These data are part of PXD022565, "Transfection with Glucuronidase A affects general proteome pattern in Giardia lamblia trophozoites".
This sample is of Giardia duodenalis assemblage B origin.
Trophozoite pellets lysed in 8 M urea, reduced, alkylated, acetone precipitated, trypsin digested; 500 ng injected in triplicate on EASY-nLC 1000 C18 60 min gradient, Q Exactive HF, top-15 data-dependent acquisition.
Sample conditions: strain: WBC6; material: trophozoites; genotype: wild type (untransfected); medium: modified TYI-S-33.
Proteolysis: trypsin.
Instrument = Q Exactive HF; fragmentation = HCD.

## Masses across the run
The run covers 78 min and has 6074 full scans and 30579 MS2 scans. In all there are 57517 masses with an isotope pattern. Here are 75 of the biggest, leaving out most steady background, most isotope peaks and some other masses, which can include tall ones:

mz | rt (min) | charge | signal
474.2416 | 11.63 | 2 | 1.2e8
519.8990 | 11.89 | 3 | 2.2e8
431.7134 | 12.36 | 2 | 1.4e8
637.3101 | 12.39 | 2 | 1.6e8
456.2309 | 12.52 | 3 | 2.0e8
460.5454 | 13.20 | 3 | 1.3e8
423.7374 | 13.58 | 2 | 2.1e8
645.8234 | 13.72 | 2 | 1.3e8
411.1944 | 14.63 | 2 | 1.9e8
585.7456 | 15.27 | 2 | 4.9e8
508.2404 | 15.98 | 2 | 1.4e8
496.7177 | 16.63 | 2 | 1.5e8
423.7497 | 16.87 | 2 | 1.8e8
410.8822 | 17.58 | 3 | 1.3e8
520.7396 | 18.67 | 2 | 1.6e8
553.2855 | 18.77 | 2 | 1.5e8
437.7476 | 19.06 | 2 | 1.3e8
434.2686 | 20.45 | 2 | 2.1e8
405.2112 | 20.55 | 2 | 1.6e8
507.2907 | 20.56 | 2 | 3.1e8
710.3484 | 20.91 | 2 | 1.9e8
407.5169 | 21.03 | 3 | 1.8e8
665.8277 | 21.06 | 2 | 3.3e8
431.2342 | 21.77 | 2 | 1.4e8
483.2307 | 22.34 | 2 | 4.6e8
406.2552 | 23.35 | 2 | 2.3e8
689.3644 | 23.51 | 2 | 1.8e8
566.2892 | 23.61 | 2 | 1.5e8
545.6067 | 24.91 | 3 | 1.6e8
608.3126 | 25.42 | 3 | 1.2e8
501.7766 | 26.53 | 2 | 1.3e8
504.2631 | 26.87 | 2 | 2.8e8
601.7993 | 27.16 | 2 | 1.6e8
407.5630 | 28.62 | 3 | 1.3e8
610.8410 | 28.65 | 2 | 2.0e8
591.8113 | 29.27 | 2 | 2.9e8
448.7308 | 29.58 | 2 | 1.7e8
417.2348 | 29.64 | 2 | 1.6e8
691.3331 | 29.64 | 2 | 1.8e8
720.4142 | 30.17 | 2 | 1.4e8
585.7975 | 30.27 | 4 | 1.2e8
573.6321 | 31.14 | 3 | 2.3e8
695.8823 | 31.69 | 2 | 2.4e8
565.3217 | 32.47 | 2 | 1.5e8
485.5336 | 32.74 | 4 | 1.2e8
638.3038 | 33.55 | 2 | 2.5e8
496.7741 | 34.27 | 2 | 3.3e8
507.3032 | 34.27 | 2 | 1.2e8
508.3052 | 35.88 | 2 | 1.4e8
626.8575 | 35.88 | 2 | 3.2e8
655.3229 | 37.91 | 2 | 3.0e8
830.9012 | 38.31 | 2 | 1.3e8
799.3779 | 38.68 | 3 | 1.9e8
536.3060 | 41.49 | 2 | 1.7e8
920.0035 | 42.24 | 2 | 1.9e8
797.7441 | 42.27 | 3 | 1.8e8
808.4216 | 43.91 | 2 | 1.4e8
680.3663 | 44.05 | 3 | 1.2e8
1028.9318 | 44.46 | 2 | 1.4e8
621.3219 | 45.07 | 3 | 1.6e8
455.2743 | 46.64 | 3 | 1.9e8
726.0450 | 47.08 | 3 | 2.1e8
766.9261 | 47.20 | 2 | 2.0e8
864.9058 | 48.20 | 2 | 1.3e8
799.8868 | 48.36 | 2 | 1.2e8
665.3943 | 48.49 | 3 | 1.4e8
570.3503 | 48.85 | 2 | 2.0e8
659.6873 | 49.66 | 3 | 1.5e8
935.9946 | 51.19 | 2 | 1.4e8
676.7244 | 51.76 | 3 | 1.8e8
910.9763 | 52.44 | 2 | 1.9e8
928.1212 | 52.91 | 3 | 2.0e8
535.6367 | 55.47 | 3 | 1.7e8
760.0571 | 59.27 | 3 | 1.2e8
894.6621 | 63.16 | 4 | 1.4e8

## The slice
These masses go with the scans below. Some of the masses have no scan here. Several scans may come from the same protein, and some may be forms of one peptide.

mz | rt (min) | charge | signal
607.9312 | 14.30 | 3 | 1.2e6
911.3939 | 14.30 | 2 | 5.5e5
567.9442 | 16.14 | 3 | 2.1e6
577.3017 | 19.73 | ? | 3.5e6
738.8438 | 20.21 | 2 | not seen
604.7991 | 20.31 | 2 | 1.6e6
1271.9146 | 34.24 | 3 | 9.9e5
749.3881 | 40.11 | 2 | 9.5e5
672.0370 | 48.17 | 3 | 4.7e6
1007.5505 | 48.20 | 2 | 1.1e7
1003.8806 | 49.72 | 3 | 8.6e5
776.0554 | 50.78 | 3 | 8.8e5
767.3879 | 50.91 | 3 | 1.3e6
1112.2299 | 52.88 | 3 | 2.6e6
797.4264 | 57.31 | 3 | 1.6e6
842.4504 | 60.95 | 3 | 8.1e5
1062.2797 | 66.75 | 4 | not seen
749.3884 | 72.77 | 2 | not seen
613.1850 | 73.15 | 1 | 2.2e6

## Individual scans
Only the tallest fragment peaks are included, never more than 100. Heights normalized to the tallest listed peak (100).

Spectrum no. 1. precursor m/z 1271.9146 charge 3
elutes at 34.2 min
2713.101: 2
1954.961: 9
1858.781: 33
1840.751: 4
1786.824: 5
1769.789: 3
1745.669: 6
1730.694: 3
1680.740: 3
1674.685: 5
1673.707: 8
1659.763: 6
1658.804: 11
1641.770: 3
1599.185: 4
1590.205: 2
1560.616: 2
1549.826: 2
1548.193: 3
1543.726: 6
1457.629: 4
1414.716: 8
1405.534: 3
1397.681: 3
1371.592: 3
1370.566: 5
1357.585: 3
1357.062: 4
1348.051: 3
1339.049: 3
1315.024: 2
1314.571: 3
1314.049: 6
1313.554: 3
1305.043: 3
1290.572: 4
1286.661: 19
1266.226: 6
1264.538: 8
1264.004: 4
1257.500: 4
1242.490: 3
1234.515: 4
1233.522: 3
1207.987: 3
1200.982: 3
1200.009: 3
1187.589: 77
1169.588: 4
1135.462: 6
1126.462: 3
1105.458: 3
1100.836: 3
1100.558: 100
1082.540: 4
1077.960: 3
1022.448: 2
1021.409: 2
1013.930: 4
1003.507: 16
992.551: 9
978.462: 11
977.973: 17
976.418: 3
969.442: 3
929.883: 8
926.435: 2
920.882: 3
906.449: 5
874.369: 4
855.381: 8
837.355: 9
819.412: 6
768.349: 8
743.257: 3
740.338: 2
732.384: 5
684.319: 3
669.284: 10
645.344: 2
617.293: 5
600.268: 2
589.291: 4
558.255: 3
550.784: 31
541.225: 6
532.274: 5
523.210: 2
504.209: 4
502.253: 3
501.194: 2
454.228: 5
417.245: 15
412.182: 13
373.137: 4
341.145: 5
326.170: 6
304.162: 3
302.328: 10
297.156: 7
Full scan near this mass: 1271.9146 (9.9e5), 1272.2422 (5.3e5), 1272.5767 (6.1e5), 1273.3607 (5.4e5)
Annotated peaks:
| m/z | ion |
|---|---|
| 304.162 | y2 +ER |
| 417.245 | y3 +I |
| 532.274 | y4 +D |
| 645.344 | y5 +I |
| 732.384 | y6 +S |
| 819.412 | y7 +S |
| 906.449 | y8 +S |
| 1003.507 | y9 +P |
| 502.253 | y9^2 |
| 1100.558 | y10 +P |
| 550.784 | y10^2 |
| 1187.589 | y11 +S |
| 1286.661 | y12 +V |
| 1414.716 | y13 +Q |
| 1658.804 | y15 +DE |
| 1786.824 | y16 +Q |
| 1954.961 | y18 +PA |
| 977.973 | y18^2 |
| 1290.572 | y24^2 |
| 1548.193 | y28^2 |
| 326.170 | b3 +LPD |
| 454.228 | b4 +Q |
| 617.293 | b5 +Y |
| 976.418 | b8 +TEE |
| 1105.458 | b9 +E |
| 1233.522 | b10 +Q |
| 1370.566 | b11 +H |
| 1457.629 | b12 +S |
| 1673.707 | b14 +TD |
| 837.355 | b14^2 |
| 1730.694 | b15 +G |
| 1858.781 | b16 +Q |
| 929.883 | b16^2 |
| 1013.930 | b18^2 +PA |
| 1077.960 | b19^2 +Q |
| 1135.462 | b20^2 +D |
| 1200.009 | b21^2 +E |
| 1264.004 | b22^2 +Q |
| 1313.554 | b23^2 +V |
| 2713.101 | b24 +S |
| 1357.062 | b24^2 |
| 1082.540 | y10-H2O |
| 1169.588 | y11-H2O |
| 1397.681 | y13-NH3 |
| 1641.770 | y15-NH3 |
| 1769.789 | y16-NH3 |
| 969.442 | y18-NH3^2 |
| 1590.205 | y29-NH3^2 |
| 600.268 | b5-NH3 |
| 1840.751 | b16-H2O |
| 920.882 | b16-H2O^2 |
| 1126.462 | b20-H2O^2 |
| 1305.043 | b23-NH3^2 |
| 1348.051 | b24-H2O^2 |
| 297.156 | internal QPA |
| 341.145 | internal PDQ |
| 373.137 | internal QDE |
| 412.182 | internal PAQD |
| 501.194 | internal QDEQ |
| 504.209 | internal PDQY |
| 541.225 | internal PAQDE |
| 669.284 | internal PAQDEQ |
| 1234.515 | b10 13C |
| 1314.049 | b23^2 13C |
Match: LPDQYTEEEQHSTDGQPAQDEQVSPPSSSIDIER via the M+1 peak (confidence 0.90)

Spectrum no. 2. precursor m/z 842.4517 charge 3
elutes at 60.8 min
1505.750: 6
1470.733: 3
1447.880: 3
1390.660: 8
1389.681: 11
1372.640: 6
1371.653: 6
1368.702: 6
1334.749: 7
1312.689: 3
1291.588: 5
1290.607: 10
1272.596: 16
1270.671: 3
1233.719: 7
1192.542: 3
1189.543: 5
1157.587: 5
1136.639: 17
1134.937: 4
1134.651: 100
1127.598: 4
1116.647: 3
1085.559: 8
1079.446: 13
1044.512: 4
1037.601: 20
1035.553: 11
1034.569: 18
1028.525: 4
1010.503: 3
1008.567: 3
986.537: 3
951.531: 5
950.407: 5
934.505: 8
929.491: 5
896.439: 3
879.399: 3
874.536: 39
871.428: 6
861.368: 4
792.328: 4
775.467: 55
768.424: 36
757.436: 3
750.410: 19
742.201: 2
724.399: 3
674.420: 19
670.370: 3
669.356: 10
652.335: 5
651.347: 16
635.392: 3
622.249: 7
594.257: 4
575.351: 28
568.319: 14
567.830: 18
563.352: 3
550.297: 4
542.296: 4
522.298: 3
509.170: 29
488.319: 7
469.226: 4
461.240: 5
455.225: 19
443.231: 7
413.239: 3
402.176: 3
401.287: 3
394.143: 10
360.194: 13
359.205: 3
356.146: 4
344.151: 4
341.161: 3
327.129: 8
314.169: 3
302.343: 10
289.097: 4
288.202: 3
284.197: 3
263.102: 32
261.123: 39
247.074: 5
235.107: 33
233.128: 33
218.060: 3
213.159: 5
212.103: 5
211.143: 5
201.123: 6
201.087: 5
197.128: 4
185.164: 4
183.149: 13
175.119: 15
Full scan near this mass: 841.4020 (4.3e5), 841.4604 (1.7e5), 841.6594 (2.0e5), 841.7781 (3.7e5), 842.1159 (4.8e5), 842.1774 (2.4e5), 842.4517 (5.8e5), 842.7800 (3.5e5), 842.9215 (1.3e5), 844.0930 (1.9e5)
Annotated peaks:
| m/z | ion |
|---|---|
| 175.119 | y1 +R |
| 288.202 | y2 +L |
| 401.287 | y3 +L |
| 488.319 | y4 +S |
| 575.351 | y5 +S |
| 674.420 | y6 +V |
| 775.467 | y7 +T |
| 874.536 | y8 +V |
| 1037.601 | y9 +Y |
| 1134.651 | y10 +P |
| 567.830 | y10^2 |
| 1233.719 | y11 +V |
| 951.531 | y17^2 |
| 263.102 | b2 +DF |
| 394.143 | b3 +M |
| 509.170 | b4 +D |
| 622.249 | b5 +I |
| 1290.607 | b11 |
| 1389.681 | b12 +V |
| 1116.647 | y10-H2O |
| 1272.596 | b11-H2O |
| 1371.653 | b12-H2O |
| 1372.640 | b12-NH3 |
| 235.107 | a2 |
| 594.257 | a5 |
| 183.149 | internal IP-CO |
| 197.128 | internal VP |
| 201.123 | internal TV |
| 211.143 | internal IP |
| 212.103 | internal PN |
| 233.128 | internal PY-CO |
| 247.074 | internal MD |
| 261.123 | internal PY |
| 327.129 | internal PND |
| 360.194 | internal VPY |
| 455.225 | internal PNDK |
| 461.240 | internal TVPY |
| 669.356 | internal PNDKLT |
Match: DFMDIPNDKLTVPYVTVSSLLR via the M+2 peak (confidence 0.90)

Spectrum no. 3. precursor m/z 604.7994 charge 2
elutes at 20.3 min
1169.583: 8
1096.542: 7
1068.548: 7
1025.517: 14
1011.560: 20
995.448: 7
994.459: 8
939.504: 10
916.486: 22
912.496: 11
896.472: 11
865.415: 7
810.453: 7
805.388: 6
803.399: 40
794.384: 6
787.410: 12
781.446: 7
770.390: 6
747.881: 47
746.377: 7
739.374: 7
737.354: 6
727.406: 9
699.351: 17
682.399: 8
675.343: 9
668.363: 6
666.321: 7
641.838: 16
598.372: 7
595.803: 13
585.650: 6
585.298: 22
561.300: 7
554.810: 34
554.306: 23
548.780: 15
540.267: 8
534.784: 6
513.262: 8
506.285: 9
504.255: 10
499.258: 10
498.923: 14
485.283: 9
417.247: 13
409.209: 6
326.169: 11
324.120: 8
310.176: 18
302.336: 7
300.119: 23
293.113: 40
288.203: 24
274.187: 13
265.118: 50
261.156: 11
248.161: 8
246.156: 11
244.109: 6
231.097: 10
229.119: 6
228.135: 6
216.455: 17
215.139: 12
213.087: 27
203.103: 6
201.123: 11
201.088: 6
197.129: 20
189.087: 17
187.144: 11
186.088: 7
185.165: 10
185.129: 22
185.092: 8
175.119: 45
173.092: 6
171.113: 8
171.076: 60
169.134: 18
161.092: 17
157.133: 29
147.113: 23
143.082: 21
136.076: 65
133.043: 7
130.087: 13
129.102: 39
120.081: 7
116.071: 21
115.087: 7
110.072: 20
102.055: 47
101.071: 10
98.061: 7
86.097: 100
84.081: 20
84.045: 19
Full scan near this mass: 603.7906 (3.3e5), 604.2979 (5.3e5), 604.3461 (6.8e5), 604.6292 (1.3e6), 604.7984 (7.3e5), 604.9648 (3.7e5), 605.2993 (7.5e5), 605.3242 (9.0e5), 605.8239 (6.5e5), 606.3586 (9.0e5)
Annotated peaks:
| m/z | ion |
|---|---|
| 175.119 | y1 +R |
| 666.321 | y5 |
| 794.384 | y6 +Q |
| 865.415 | y7 +A |
| 994.459 | y8 +E |
| 215.139 | b2 +LT |
| 197.129 | b2-H2O |
| 326.169 | b3-H2O |
| 187.144 | a2 |
| 84.045 | Imm-E-H2O |
| 86.097 | Imm-L/I |
| 101.071 | Imm-Q |
| 102.055 | Imm-E |
| 120.081 | Imm-F |
Match: LTEAQENTFR (confidence 0.99)
Source protein: Kinesin-3 (QR46_0548, A0A132NZG8)
Probably co-isolated: STEPDLTEEQKHEIR (3+), giving b2 189.087, y2 288.203, y3 417.247, y4 554.306, y5 682.399, y6 810.453, y7 939.504, y8 1068.548

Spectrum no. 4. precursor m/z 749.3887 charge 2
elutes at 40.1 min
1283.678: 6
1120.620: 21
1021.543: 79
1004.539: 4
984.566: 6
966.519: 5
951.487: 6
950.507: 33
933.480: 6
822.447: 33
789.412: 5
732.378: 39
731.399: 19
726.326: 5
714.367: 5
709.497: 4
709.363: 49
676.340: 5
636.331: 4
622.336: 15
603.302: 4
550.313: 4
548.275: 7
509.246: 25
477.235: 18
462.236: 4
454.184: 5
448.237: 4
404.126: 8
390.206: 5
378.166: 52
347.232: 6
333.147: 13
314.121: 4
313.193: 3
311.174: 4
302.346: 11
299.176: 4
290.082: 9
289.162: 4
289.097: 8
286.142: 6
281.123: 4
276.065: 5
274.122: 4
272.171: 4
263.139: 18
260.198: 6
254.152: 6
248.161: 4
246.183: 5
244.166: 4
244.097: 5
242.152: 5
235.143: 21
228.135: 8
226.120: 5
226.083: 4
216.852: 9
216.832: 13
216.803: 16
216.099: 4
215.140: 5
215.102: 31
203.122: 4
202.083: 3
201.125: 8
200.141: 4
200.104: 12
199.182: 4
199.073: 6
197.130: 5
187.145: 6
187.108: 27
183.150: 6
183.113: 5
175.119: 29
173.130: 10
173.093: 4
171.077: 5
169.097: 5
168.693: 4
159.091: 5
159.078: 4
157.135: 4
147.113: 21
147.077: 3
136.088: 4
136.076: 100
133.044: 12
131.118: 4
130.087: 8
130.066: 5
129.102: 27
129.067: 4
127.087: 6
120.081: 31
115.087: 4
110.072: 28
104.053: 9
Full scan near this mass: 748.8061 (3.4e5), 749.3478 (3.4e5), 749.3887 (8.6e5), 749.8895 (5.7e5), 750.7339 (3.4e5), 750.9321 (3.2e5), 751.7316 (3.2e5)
Annotated peaks:
| m/z | ion |
|---|---|
| 175.119 | y1 +R |
| 289.162 | y2 +N |
| 509.246 | y4 +GY |
| 622.336 | y5 +L |
| 709.363 | y6 +S |
| 822.447 | y7 +I |
| 950.507 | y8 +Q |
| 1021.543 | y9 +A |
| 1120.620 | y10 +V |
| 1283.678 | y11 +Y |
| 215.102 | b2 +DV |
| 378.166 | b3 +Y |
| 477.235 | b4 +V |
| 548.275 | b5 +A |
| 789.412 | b7 +QI |
| 933.480 | y8-NH3 |
| 187.108 | a2 |
| 173.130 | internal IS-CO |
| 183.113 | internal IS-H2O |
| 200.104 | internal AQ |
| 201.125 | internal IS |
| 235.143 | internal VY-CO |
| 242.152 | internal QI |
| 263.139 | internal VY |
| 462.236 | internal YVAQ |
| 136.076 | Imm-Y |
Match: DVYVAQISLGYNR (confidence 0.99)

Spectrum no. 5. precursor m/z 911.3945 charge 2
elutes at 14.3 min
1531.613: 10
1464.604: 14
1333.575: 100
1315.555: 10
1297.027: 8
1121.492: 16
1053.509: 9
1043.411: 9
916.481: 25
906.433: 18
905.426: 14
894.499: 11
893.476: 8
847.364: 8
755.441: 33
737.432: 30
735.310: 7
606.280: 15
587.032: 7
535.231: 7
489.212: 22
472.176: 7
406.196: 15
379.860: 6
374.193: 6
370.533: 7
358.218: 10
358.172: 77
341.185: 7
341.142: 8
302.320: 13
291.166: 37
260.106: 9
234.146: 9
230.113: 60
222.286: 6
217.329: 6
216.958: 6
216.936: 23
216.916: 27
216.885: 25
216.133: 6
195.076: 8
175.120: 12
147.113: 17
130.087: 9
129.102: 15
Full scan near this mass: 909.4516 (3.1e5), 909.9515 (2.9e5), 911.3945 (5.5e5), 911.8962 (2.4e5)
Annotated peaks:
| m/z | ion |
|---|---|
| 147.113 | y1 +K |
| 234.146 | y2 +S |
| 291.166 | y3 +G |
| 406.196 | y4 +D |
| 535.231 | y5 +E |
| 606.280 | y6 +A |
| 735.310 | y7 +E |
| 1121.492 | y10 +KEE |
| 1333.575 | y12 +PD |
| 1464.604 | y13 +M |
| 230.113 | b2 +TQ |
| 358.172 | b3 +Q |
| 489.212 | b4 +M |
| 1531.613 | b13 |
| 129.102 | y1-H2O |
| 130.087 | y1-NH3 |
| 216.133 | y2-H2O |
| 1315.555 | y12-H2O |
| 341.142 | b3-NH3 |
| 260.106 | internal QM |
| 341.185 | internal PDK |
Match: TQQMPDKEEEAEDGSK (confidence 0.99)
Source protein: Kinesin-3 (QR46_0548, A0A132NZG8)

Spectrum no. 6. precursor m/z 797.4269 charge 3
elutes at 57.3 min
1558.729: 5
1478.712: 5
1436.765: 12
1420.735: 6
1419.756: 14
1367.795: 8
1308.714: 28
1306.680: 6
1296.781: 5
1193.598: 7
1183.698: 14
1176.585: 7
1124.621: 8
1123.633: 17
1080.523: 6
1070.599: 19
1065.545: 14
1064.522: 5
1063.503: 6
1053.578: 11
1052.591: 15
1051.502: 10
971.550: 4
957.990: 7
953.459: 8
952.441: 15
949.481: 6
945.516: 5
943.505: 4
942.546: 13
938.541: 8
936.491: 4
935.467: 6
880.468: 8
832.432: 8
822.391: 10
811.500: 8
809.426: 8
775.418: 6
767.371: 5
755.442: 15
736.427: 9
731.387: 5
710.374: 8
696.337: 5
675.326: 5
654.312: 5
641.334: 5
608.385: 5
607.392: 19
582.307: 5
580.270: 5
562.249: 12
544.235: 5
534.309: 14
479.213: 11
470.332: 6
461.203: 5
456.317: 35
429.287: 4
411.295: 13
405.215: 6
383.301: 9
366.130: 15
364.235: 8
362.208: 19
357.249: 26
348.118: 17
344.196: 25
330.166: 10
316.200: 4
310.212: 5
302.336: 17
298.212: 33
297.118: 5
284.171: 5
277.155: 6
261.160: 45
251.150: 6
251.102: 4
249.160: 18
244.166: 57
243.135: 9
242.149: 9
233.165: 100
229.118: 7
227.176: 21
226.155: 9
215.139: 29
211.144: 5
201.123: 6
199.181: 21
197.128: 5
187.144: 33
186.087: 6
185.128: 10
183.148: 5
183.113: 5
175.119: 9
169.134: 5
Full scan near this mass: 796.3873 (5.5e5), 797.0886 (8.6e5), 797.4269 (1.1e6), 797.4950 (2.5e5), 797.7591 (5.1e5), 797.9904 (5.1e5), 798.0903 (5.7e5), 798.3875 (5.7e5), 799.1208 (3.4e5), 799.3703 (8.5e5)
Annotated peaks:
| m/z | ion |
|---|---|
| 244.166 | y2 +PK |
| 357.249 | y3 +L |
| 470.332 | y4 +I |
| 607.392 | y5 +H |
| 938.541 | y8 +SMI |
| 1052.591 | y9 +N |
| 1123.633 | y10 +A |
| 1308.714 | y12 +GQ |
| 1436.765 | y13 +Q |
| 957.990 | y17^2 |
| 261.160 | b2 +FL |
| 362.208 | b3 +T |
| 226.155 | y2-H2O |
| 710.374 | y13-NH3^2 |
| 949.481 | y17-NH3^2 |
| 344.196 | b3-H2O |
| 1064.522 | b9-NH3 |
| 233.165 | a2 |
| 330.166 | internal TID |
| 348.118 | internal DSY-H2O |
| 364.235 | internal IHI |
| 366.130 | internal DSY |
| 405.215 | internal YIQ |
| 479.213 | internal IDSY |
Match: FLTIDSYIQGQANSMIHILPK via the M+1 peak (confidence 0.99)

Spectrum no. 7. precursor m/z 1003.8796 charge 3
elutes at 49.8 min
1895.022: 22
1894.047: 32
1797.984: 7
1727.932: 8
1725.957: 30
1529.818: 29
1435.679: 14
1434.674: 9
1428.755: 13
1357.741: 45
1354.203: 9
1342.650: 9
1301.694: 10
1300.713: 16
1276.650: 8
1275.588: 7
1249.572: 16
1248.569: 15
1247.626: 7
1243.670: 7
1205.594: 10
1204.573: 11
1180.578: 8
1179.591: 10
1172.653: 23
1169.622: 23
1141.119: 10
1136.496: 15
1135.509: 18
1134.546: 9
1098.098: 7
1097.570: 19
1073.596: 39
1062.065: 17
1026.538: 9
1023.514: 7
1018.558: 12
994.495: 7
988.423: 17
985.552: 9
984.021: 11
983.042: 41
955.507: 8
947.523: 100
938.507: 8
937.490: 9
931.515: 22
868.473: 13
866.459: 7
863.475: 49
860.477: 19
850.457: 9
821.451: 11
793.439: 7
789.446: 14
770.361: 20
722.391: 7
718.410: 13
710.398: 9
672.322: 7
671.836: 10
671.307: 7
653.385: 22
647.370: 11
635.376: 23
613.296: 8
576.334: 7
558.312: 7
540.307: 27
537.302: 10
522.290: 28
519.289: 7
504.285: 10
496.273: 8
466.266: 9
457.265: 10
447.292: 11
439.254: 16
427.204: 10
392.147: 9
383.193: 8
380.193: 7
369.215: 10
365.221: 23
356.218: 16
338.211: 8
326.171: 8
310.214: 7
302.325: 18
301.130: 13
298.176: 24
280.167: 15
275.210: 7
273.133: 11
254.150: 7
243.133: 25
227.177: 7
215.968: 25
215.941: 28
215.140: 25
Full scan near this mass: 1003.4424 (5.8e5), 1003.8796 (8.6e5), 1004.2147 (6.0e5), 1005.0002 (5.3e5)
Annotated peaks:
| m/z | ion |
|---|---|
| 275.210 | y2 +KK |
| 447.292 | y4 +TA |
| 576.334 | y5 +E |
| 647.370 | y6 +A |
| 718.410 | y7 +A |
| 789.446 | y8 +A |
| 860.477 | y9 +A |
| 931.515 | y10 +A |
| 466.266 | y10^2 |
| 1073.596 | y12 +AA |
| 537.302 | y12^2 |
| 1172.653 | y13 +V |
| 1300.713 | y15 +GA |
| 1357.741 | y16 +G |
| 1529.818 | y18 +TA |
| 1725.957 | y20 +PV |
| 863.475 | y20^2 |
| 1894.047 | y22 +PA |
| 947.523 | y22^2 |
| 983.042 | y23^2 +A |
| 1018.558 | y24^2 +A |
| 1062.065 | y25^2 +S |
| 1141.119 | y27^2 +SA |
| 1169.622 | y28^2 +G |
| 243.133 | b2 +EL |
| 356.218 | b3 +L |
| 457.265 | b4 +T |
| 558.312 | b5 +T |
| 938.507 | y22-H2O^2 |
| 338.211 | b3-H2O |
| 439.254 | b4-H2O |
| 540.307 | b5-H2O |
| 653.385 | b6-H2O |
| 710.398 | b7-H2O |
| 868.473 | b9-H2O |
| 955.507 | b10-H2O |
| 1026.538 | b11-H2O |
| 1097.570 | b12-H2O |
| 215.140 | a2 |
| 227.177 | internal LL |
| 280.167 | internal PVT-H2O |
| 298.176 | internal PVT |
| 365.221 | internal PAPV |
| 369.215 | internal APVT |
Match: ELLTTLGSASAAPAPVTAGGAVAAAAAAAETAKK via the M+1 peak (confidence 0.99)

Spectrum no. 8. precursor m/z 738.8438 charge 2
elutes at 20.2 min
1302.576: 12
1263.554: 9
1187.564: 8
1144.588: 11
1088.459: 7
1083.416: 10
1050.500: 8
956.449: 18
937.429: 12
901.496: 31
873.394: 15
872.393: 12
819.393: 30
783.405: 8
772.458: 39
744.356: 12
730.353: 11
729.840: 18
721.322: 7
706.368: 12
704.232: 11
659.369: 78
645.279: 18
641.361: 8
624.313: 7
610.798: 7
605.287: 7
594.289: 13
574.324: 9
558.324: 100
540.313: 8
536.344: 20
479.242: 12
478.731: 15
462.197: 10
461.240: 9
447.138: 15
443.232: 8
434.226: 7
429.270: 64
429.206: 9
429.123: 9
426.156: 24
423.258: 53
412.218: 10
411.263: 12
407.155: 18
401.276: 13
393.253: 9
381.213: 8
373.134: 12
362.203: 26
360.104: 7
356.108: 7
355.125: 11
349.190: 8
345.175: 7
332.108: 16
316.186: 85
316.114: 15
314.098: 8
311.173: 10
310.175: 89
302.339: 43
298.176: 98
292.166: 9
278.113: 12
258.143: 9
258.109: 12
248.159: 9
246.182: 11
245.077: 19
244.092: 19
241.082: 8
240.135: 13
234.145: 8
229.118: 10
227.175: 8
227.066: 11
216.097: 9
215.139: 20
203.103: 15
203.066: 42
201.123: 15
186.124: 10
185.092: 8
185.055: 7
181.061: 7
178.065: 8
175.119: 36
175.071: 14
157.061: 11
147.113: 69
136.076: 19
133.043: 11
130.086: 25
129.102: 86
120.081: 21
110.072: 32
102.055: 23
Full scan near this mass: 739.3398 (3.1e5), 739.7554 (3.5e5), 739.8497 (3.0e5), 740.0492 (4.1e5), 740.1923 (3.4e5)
Annotated peaks:
| m/z | ion |
|---|---|
| 147.113 | y1 +K |
| 248.159 | y2 +T |
| 362.203 | y3 +N |
| 558.324 | y5 +PV |
| 659.369 | y6 +T |
| 772.458 | y7 +I |
| 901.496 | y8 +E |
| 1144.588 | y10 +DQ |
| 203.066 | b2 +SD |
| 332.108 | b3 +E |
| 447.138 | b4 +D |
| 704.232 | b6 +QE |
| 129.102 | y1-H2O |
| 130.086 | y1-NH3 |
| 345.175 | y3-NH3 |
| 540.313 | y5-H2O |
| 641.361 | y6-H2O |
| 185.055 | b2-H2O |
| 314.098 | b3-H2O |
| 429.123 | b4-H2O |
| 175.071 | a2 |
| 729.840 | prec-NH3^2 |
| 298.176 | internal TPV |
| 311.173 | internal PVN |
| 355.125 | internal EDQ-H2O |
| 360.104 | internal DED |
| 373.134 | internal EDQ |
| 411.263 | internal ITPV |
| 412.218 | internal TPVN |
| 102.055 | Imm-E |
Match: SDEDQEITPVNTK via the M+1 peak (confidence 0.90)

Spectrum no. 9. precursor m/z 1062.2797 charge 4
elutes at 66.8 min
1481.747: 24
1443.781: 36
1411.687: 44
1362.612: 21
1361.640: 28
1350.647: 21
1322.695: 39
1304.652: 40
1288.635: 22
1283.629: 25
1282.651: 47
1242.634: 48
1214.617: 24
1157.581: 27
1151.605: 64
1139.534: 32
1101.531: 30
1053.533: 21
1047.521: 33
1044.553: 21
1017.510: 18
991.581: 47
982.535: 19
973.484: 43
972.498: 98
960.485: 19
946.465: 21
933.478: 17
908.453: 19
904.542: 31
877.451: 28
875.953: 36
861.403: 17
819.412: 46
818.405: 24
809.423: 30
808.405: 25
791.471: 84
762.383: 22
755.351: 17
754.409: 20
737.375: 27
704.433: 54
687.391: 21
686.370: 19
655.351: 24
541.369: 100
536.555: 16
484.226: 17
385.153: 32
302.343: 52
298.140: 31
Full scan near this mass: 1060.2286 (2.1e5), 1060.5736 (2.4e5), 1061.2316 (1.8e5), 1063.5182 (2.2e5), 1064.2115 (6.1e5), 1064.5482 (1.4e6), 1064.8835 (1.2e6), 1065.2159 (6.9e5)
Annotated peaks:
| m/z | ion |
|---|---|
| 541.369 | y5 |
| 704.433 | y6 +Y |
| 791.471 | y7 +S |
| 904.542 | y8 +L |
| 991.581 | y9 +S |
| 1151.605 | y10 +C[Carbamidomethyl] |
| 1282.651 | y11 +M |
| 1411.687 | y12 +E |
| 1283.629 | y32^3 |
| 298.140 | b3 +APE |
| 946.465 | b16^2 |
| 1139.534 | b19^2 +WSL |
Match: APEVLMHKPC[Carbamidomethyl]DEKQDIWSLGC[Carbamidomethyl]ILLEMC[Carbamidomethyl]SLSYPALIK via the M+1 peak (confidence 0.90)

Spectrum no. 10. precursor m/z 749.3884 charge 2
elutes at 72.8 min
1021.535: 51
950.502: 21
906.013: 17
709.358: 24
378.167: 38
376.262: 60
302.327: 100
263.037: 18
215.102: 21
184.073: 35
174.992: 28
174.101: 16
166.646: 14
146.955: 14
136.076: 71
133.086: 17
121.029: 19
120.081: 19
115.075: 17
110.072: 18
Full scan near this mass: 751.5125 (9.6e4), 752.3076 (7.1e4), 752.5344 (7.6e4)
Same precursor as scan 4, but 33 min later. The peaks in common include that scan's b2, b3, y6, y8 and y9.
Annotated peaks:
| m/z | ion |
|---|---|
| 709.358 | y6 |
| 950.502 | y8 +QI |
| 1021.535 | y9 +A |
| 215.102 | b2 +DV |
| 378.167 | b3 +Y |
| 136.076 | Imm-Y |
Match: DVYVAQISLGYNR (confidence 0.90)

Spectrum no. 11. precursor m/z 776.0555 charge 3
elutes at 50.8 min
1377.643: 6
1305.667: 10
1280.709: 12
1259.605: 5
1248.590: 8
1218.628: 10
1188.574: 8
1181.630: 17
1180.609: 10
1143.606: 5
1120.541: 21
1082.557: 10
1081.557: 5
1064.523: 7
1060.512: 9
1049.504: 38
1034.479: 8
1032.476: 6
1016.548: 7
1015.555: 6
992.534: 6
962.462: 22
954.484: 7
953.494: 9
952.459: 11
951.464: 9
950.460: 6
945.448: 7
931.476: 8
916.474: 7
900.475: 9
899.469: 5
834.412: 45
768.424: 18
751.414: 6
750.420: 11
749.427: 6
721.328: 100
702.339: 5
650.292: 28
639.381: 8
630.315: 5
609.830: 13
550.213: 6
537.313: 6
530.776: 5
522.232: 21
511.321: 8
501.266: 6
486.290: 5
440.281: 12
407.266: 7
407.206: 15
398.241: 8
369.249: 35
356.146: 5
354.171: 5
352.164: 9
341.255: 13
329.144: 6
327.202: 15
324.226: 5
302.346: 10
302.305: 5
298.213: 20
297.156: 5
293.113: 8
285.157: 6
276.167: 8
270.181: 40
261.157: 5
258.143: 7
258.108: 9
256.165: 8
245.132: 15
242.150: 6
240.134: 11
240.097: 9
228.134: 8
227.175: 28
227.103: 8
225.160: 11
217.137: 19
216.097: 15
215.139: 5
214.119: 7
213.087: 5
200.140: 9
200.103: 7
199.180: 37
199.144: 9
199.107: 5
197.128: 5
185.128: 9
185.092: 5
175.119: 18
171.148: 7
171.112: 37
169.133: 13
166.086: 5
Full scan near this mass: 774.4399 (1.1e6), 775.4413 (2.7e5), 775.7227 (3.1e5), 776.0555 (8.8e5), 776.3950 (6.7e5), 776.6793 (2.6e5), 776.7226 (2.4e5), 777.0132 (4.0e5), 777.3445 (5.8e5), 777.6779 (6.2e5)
Annotated peaks:
| m/z | ion |
|---|---|
| 175.119 | y1 +R |
| 276.167 | y2 +T |
| 227.175 | b2 +IL |
| 298.213 | b3 +A |
| 369.249 | b4 +A |
| 440.281 | b5 +A |
| 511.321 | b6 +A |
| 639.381 | b7 +Q |
| 768.424 | b8 +E |
| 931.476 | b9 +Y |
| 1060.512 | b10 +E |
| 1188.574 | b11 +Q |
| 1259.605 | b12 +A |
| 750.420 | b8-H2O |
| 199.180 | a2 |
| 341.255 | a4 |
Match: ILAAAAQEYEQASQIAQDM[Oxidation]TR via the M+2 peak (confidence 0.85); else another sequence or form (confidence 0.15)

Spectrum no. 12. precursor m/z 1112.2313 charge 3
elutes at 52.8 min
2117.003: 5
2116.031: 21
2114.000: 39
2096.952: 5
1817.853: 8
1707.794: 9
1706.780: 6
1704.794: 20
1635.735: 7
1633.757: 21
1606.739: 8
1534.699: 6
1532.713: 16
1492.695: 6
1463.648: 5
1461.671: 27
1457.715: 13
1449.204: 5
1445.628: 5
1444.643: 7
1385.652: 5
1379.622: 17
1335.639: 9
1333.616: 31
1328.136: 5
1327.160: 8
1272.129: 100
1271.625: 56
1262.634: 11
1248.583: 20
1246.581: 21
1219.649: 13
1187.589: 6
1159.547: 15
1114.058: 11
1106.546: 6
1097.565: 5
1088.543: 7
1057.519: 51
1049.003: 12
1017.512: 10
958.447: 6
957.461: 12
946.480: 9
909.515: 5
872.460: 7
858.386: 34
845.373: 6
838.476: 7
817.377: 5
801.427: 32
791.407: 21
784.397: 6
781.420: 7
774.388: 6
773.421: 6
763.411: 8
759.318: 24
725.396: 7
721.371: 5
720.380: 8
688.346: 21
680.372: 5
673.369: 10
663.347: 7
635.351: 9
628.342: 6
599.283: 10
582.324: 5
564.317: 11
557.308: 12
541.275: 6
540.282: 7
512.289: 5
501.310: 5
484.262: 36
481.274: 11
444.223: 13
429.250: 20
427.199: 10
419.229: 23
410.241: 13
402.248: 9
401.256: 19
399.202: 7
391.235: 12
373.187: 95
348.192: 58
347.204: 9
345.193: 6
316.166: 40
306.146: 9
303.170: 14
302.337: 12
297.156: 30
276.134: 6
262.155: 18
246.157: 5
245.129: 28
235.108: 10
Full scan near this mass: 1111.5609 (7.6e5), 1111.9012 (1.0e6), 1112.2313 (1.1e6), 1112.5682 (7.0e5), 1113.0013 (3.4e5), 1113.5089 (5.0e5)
Annotated peaks: none made
Match: unknown

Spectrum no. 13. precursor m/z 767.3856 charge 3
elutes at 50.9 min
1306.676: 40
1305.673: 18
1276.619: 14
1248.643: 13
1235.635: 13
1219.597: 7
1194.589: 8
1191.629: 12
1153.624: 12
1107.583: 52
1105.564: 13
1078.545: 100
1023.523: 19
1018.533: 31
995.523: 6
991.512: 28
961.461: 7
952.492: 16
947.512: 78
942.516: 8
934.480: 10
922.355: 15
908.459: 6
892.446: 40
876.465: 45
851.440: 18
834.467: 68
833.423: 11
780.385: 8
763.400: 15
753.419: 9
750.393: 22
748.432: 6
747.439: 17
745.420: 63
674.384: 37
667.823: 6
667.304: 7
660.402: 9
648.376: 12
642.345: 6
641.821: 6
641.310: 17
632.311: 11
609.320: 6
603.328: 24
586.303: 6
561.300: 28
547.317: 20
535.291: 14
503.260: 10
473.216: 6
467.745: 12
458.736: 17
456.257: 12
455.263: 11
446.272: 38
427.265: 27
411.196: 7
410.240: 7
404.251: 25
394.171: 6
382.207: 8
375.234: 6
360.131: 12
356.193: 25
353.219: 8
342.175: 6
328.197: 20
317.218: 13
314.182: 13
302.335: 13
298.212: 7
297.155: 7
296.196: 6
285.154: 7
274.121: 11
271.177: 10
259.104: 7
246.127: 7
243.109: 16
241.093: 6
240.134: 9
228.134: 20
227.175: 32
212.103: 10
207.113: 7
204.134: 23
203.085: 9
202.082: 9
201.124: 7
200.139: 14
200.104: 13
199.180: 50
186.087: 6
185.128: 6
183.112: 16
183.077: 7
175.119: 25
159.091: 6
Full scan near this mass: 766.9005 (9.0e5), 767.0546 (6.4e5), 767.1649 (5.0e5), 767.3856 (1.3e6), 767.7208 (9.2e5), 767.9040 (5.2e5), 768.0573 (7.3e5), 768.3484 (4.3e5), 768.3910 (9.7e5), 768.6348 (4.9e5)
Annotated peaks:
| m/z | ion |
|---|---|
| 175.119 | y1 +R |
| 446.272 | y4 +SAL |
| 561.300 | y5 +D |
| 674.384 | y6 +L |
| 745.420 | y7 +A |
| 876.465 | y8 +M |
| 1018.533 | y10 +AA |
| 1105.564 | y11 +S |
| 1219.597 | y12 +N |
| 1276.619 | y13 +G |
| 456.257 | b4 |
| 603.328 | b5 +F |
| 750.393 | b6 +F |
| 851.440 | b7 +T |
| 952.492 | b8 +T |
| 1023.523 | b9 +A |
| 1194.589 | b11 +GN |
| 641.310 | b12^2 +S |
| 271.177 | y2-NH3 |
| 586.303 | b5-NH3 |
| 833.423 | b7-H2O |
| 934.480 | b8-H2O |
| 467.745 | b8-H2O^2 |
| 503.260 | b9-H2O^2 |
| 632.311 | b12-H2O^2 |
| 667.823 | b13-H2O^2 |
| 241.093 | internal GNS-H2O |
| 243.109 | internal AGN |
| 259.104 | internal GNS |
| 274.121 | internal AAM |
Match: RAVEFFTTAGNSAAMALDSALR via the M+1 peak (confidence 0.99)

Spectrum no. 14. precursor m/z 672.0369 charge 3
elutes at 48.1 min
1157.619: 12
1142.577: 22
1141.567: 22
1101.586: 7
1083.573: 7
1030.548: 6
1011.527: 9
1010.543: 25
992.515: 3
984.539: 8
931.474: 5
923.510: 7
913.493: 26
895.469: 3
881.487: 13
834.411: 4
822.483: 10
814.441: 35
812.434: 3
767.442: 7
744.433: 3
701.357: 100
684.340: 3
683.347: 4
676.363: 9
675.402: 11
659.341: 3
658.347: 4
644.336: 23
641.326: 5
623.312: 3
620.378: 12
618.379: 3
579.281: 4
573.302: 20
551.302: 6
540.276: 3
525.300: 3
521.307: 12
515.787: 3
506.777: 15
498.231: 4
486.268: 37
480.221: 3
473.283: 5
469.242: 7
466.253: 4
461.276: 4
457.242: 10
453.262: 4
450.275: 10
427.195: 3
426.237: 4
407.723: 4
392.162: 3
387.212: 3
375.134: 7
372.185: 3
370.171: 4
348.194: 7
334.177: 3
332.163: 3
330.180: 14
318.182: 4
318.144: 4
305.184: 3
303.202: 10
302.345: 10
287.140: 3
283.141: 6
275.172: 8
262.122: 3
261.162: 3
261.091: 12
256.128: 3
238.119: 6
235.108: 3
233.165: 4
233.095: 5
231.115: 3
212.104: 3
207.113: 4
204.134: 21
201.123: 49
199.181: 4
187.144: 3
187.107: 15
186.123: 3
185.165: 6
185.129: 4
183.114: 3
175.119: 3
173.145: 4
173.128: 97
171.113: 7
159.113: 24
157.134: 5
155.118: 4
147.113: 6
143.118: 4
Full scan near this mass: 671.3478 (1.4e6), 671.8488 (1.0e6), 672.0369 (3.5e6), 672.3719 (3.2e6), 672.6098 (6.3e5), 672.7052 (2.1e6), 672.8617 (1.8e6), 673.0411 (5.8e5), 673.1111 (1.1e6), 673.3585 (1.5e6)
Annotated peaks:
| m/z | ion |
|---|---|
| 147.113 | y1 +K |
| 204.134 | y2 +G |
| 275.172 | y3 +A |
| 486.268 | y5 +PN |
| 573.302 | y6 +S |
| 644.336 | y7 +A |
| 701.357 | y8 +G |
| 814.441 | y9 +I |
| 407.723 | y9^2 |
| 913.493 | y10 +V |
| 984.539 | y11 +A |
| 201.123 | b2 +LS |
| 348.194 | b3 +F |
| 461.276 | b4 +L |
| 676.363 | b6 +TN |
| 931.474 | b9 +PAS |
| 1030.548 | b10 +V |
| 1101.586 | b11 +A |
| 186.123 | y2-H2O |
| 187.107 | y2-NH3 |
| 372.185 | y4-NH3 |
| 469.242 | y5-NH3 |
| 683.347 | y8-H2O |
| 684.340 | y8-NH3 |
| 183.114 | b2-H2O |
| 330.180 | b3-H2O |
| 658.347 | b6-H2O |
| 659.341 | b6-NH3 |
| 1083.573 | b11-H2O |
| 173.128 | a2 |
| 143.118 | internal VA-CO |
| 171.113 | internal VA |
| 207.113 | internal SF-CO |
| 212.104 | internal NP |
| 235.108 | internal SF |
| 238.119 | internal PAS-H2O |
| 256.128 | internal PAS |
| 283.141 | internal NPA |
| 370.171 | internal NPAS |
| 426.237 | internal LTNP |
| 525.300 | internal PASVAV |
Match: LSFLTNPASVAVIGASPNAGK (confidence 0.99)
Probably co-isolated: SVFSTFGTVLSAK (2+), giving y3 305.184, b3 334.177, y6 618.379, y7 675.402, y11 1157.619

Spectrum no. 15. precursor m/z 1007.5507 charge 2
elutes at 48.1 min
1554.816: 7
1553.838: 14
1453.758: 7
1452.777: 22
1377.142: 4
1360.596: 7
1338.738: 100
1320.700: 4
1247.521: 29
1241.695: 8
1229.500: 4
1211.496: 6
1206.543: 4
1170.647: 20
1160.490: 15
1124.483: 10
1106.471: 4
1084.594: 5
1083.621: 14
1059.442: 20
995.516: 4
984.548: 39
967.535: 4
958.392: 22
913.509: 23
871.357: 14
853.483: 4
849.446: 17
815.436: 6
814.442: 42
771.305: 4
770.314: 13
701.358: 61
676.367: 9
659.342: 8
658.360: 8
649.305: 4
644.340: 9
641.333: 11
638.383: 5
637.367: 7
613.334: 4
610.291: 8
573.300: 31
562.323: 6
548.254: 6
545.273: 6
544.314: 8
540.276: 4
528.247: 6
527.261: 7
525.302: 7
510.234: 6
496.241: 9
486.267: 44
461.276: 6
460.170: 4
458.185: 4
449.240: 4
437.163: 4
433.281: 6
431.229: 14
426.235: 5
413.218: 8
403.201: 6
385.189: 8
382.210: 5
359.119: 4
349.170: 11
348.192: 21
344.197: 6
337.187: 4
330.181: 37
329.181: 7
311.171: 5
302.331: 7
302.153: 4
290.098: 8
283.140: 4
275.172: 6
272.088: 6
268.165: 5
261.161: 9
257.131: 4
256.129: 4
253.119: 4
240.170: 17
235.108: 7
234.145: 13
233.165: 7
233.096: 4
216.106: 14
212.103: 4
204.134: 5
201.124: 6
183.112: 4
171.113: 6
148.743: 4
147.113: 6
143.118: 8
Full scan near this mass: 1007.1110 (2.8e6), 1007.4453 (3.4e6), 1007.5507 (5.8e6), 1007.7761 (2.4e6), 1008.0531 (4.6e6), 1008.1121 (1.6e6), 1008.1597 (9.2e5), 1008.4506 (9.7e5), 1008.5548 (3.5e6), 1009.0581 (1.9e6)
Same neutral mass as scan 14, in a different charge state and at about the same time. The peaks in common include that scan's y3, y5, y6, y7, y8, y9, y10 and y11.
Annotated peaks:
| m/z | ion |
|---|---|
| 147.113 | y1 +K |
| 204.134 | y2 +G |
| 275.172 | y3 +A |
| 486.267 | y5 +PN |
| 573.300 | y6 +S |
| 644.340 | y7 +A |
| 701.358 | y8 +G |
| 814.442 | y9 +I |
| 913.509 | y10 +V |
| 984.548 | y11 +A |
| 1083.621 | y12 +V |
| 1170.647 | y13 +S |
| 1241.695 | y14 +A |
| 1338.738 | y15 +P |
| 1452.777 | y16 +N |
| 1553.838 | y17 +T |
| 201.124 | b2 +LS |
| 348.192 | b3 +F |
| 461.276 | b4 +L |
| 562.323 | b5 +T |
| 676.367 | b6 +N |
| 183.112 | b2-H2O |
| 330.181 | b3-H2O |
| 544.314 | b5-H2O |
| 658.360 | b6-H2O |
| 659.342 | b6-NH3 |
| 433.281 | a4 |
| 212.103 | internal NP |
| 233.165 | internal FL-CO |
| 235.108 | internal SF |
| 256.129 | internal PAS |
| 261.161 | internal FL |
| 283.140 | internal NPA |
| 311.171 | internal LTN-H2O |
| 329.181 | internal LTN |
| 426.235 | internal LTNP |
| 449.240 | internal SFLT |
| 525.302 | internal PASVAV |
Match: LSFLTNPASVAVIGASPNAGK (confidence 0.99)
Probably co-isolated: GIMTYTNEDVVSSDFLSTTSTC[Carbamidomethyl]NFDSK (3+), giving b2 171.113, y2 234.145, b3 302.153, y3 349.170, b4 403.201, y4 496.241, y6 770.314, y7 871.357, y8 958.392, y9 1059.442, y10 1160.490, y11 1247.521

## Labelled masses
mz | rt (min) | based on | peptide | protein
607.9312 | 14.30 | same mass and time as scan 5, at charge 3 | TQQMPDKEEEAEDGSK | Kinesin-3 (A0A132NZG8)
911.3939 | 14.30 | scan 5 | TQQMPDKEEEAEDGSK | Kinesin-3 (A0A132NZG8)
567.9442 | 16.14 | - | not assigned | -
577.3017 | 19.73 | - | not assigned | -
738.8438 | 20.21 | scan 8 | SDEDQEITPVNTK via the M+1 peak | -
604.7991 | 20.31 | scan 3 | LTEAQENTFR | Kinesin-3 (A0A132NZG8)
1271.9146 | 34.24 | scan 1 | LPDQYTEEEQHSTDGQPAQDEQVSPPSSSIDIER via the M+1 peak | -
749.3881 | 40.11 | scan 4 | DVYVAQISLGYNR | -
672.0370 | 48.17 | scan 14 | LSFLTNPASVAVIGASPNAGK | -
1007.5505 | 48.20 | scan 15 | LSFLTNPASVAVIGASPNAGK | -
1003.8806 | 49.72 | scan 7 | ELLTTLGSASAAPAPVTAGGAVAAAAAAAETAKK via the M+1 peak | -
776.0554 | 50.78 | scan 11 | ILAAAAQEYEQASQIAQDM[Oxidation]TR via the M+2 peak | -
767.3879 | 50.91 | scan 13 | RAVEFFTTAGNSAAMALDSALR via the M+1 peak | -
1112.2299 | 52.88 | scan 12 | not assigned | -
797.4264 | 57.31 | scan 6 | FLTIDSYIQGQANSMIHILPK via the M+1 peak | -
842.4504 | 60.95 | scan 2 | DFMDIPNDKLTVPYVTVSSLLR via the M+2 peak | -
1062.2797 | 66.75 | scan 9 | APEVLMHKPC[Carbamidomethyl]DEKQDIWSLGC[Carbamidomethyl]ILLEMC[Carbamidomethyl]SLSYPALIK via the M+1 peak | -
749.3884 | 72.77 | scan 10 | DVYVAQISLGYNR | -
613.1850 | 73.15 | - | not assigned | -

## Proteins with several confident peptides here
- Scans 3 and 5: 2 peptides of Kinesin-3 (QR46_0548, A0A132NZG8). These scans cover residues 927-936 and 1042-1057 of its 1072 residues.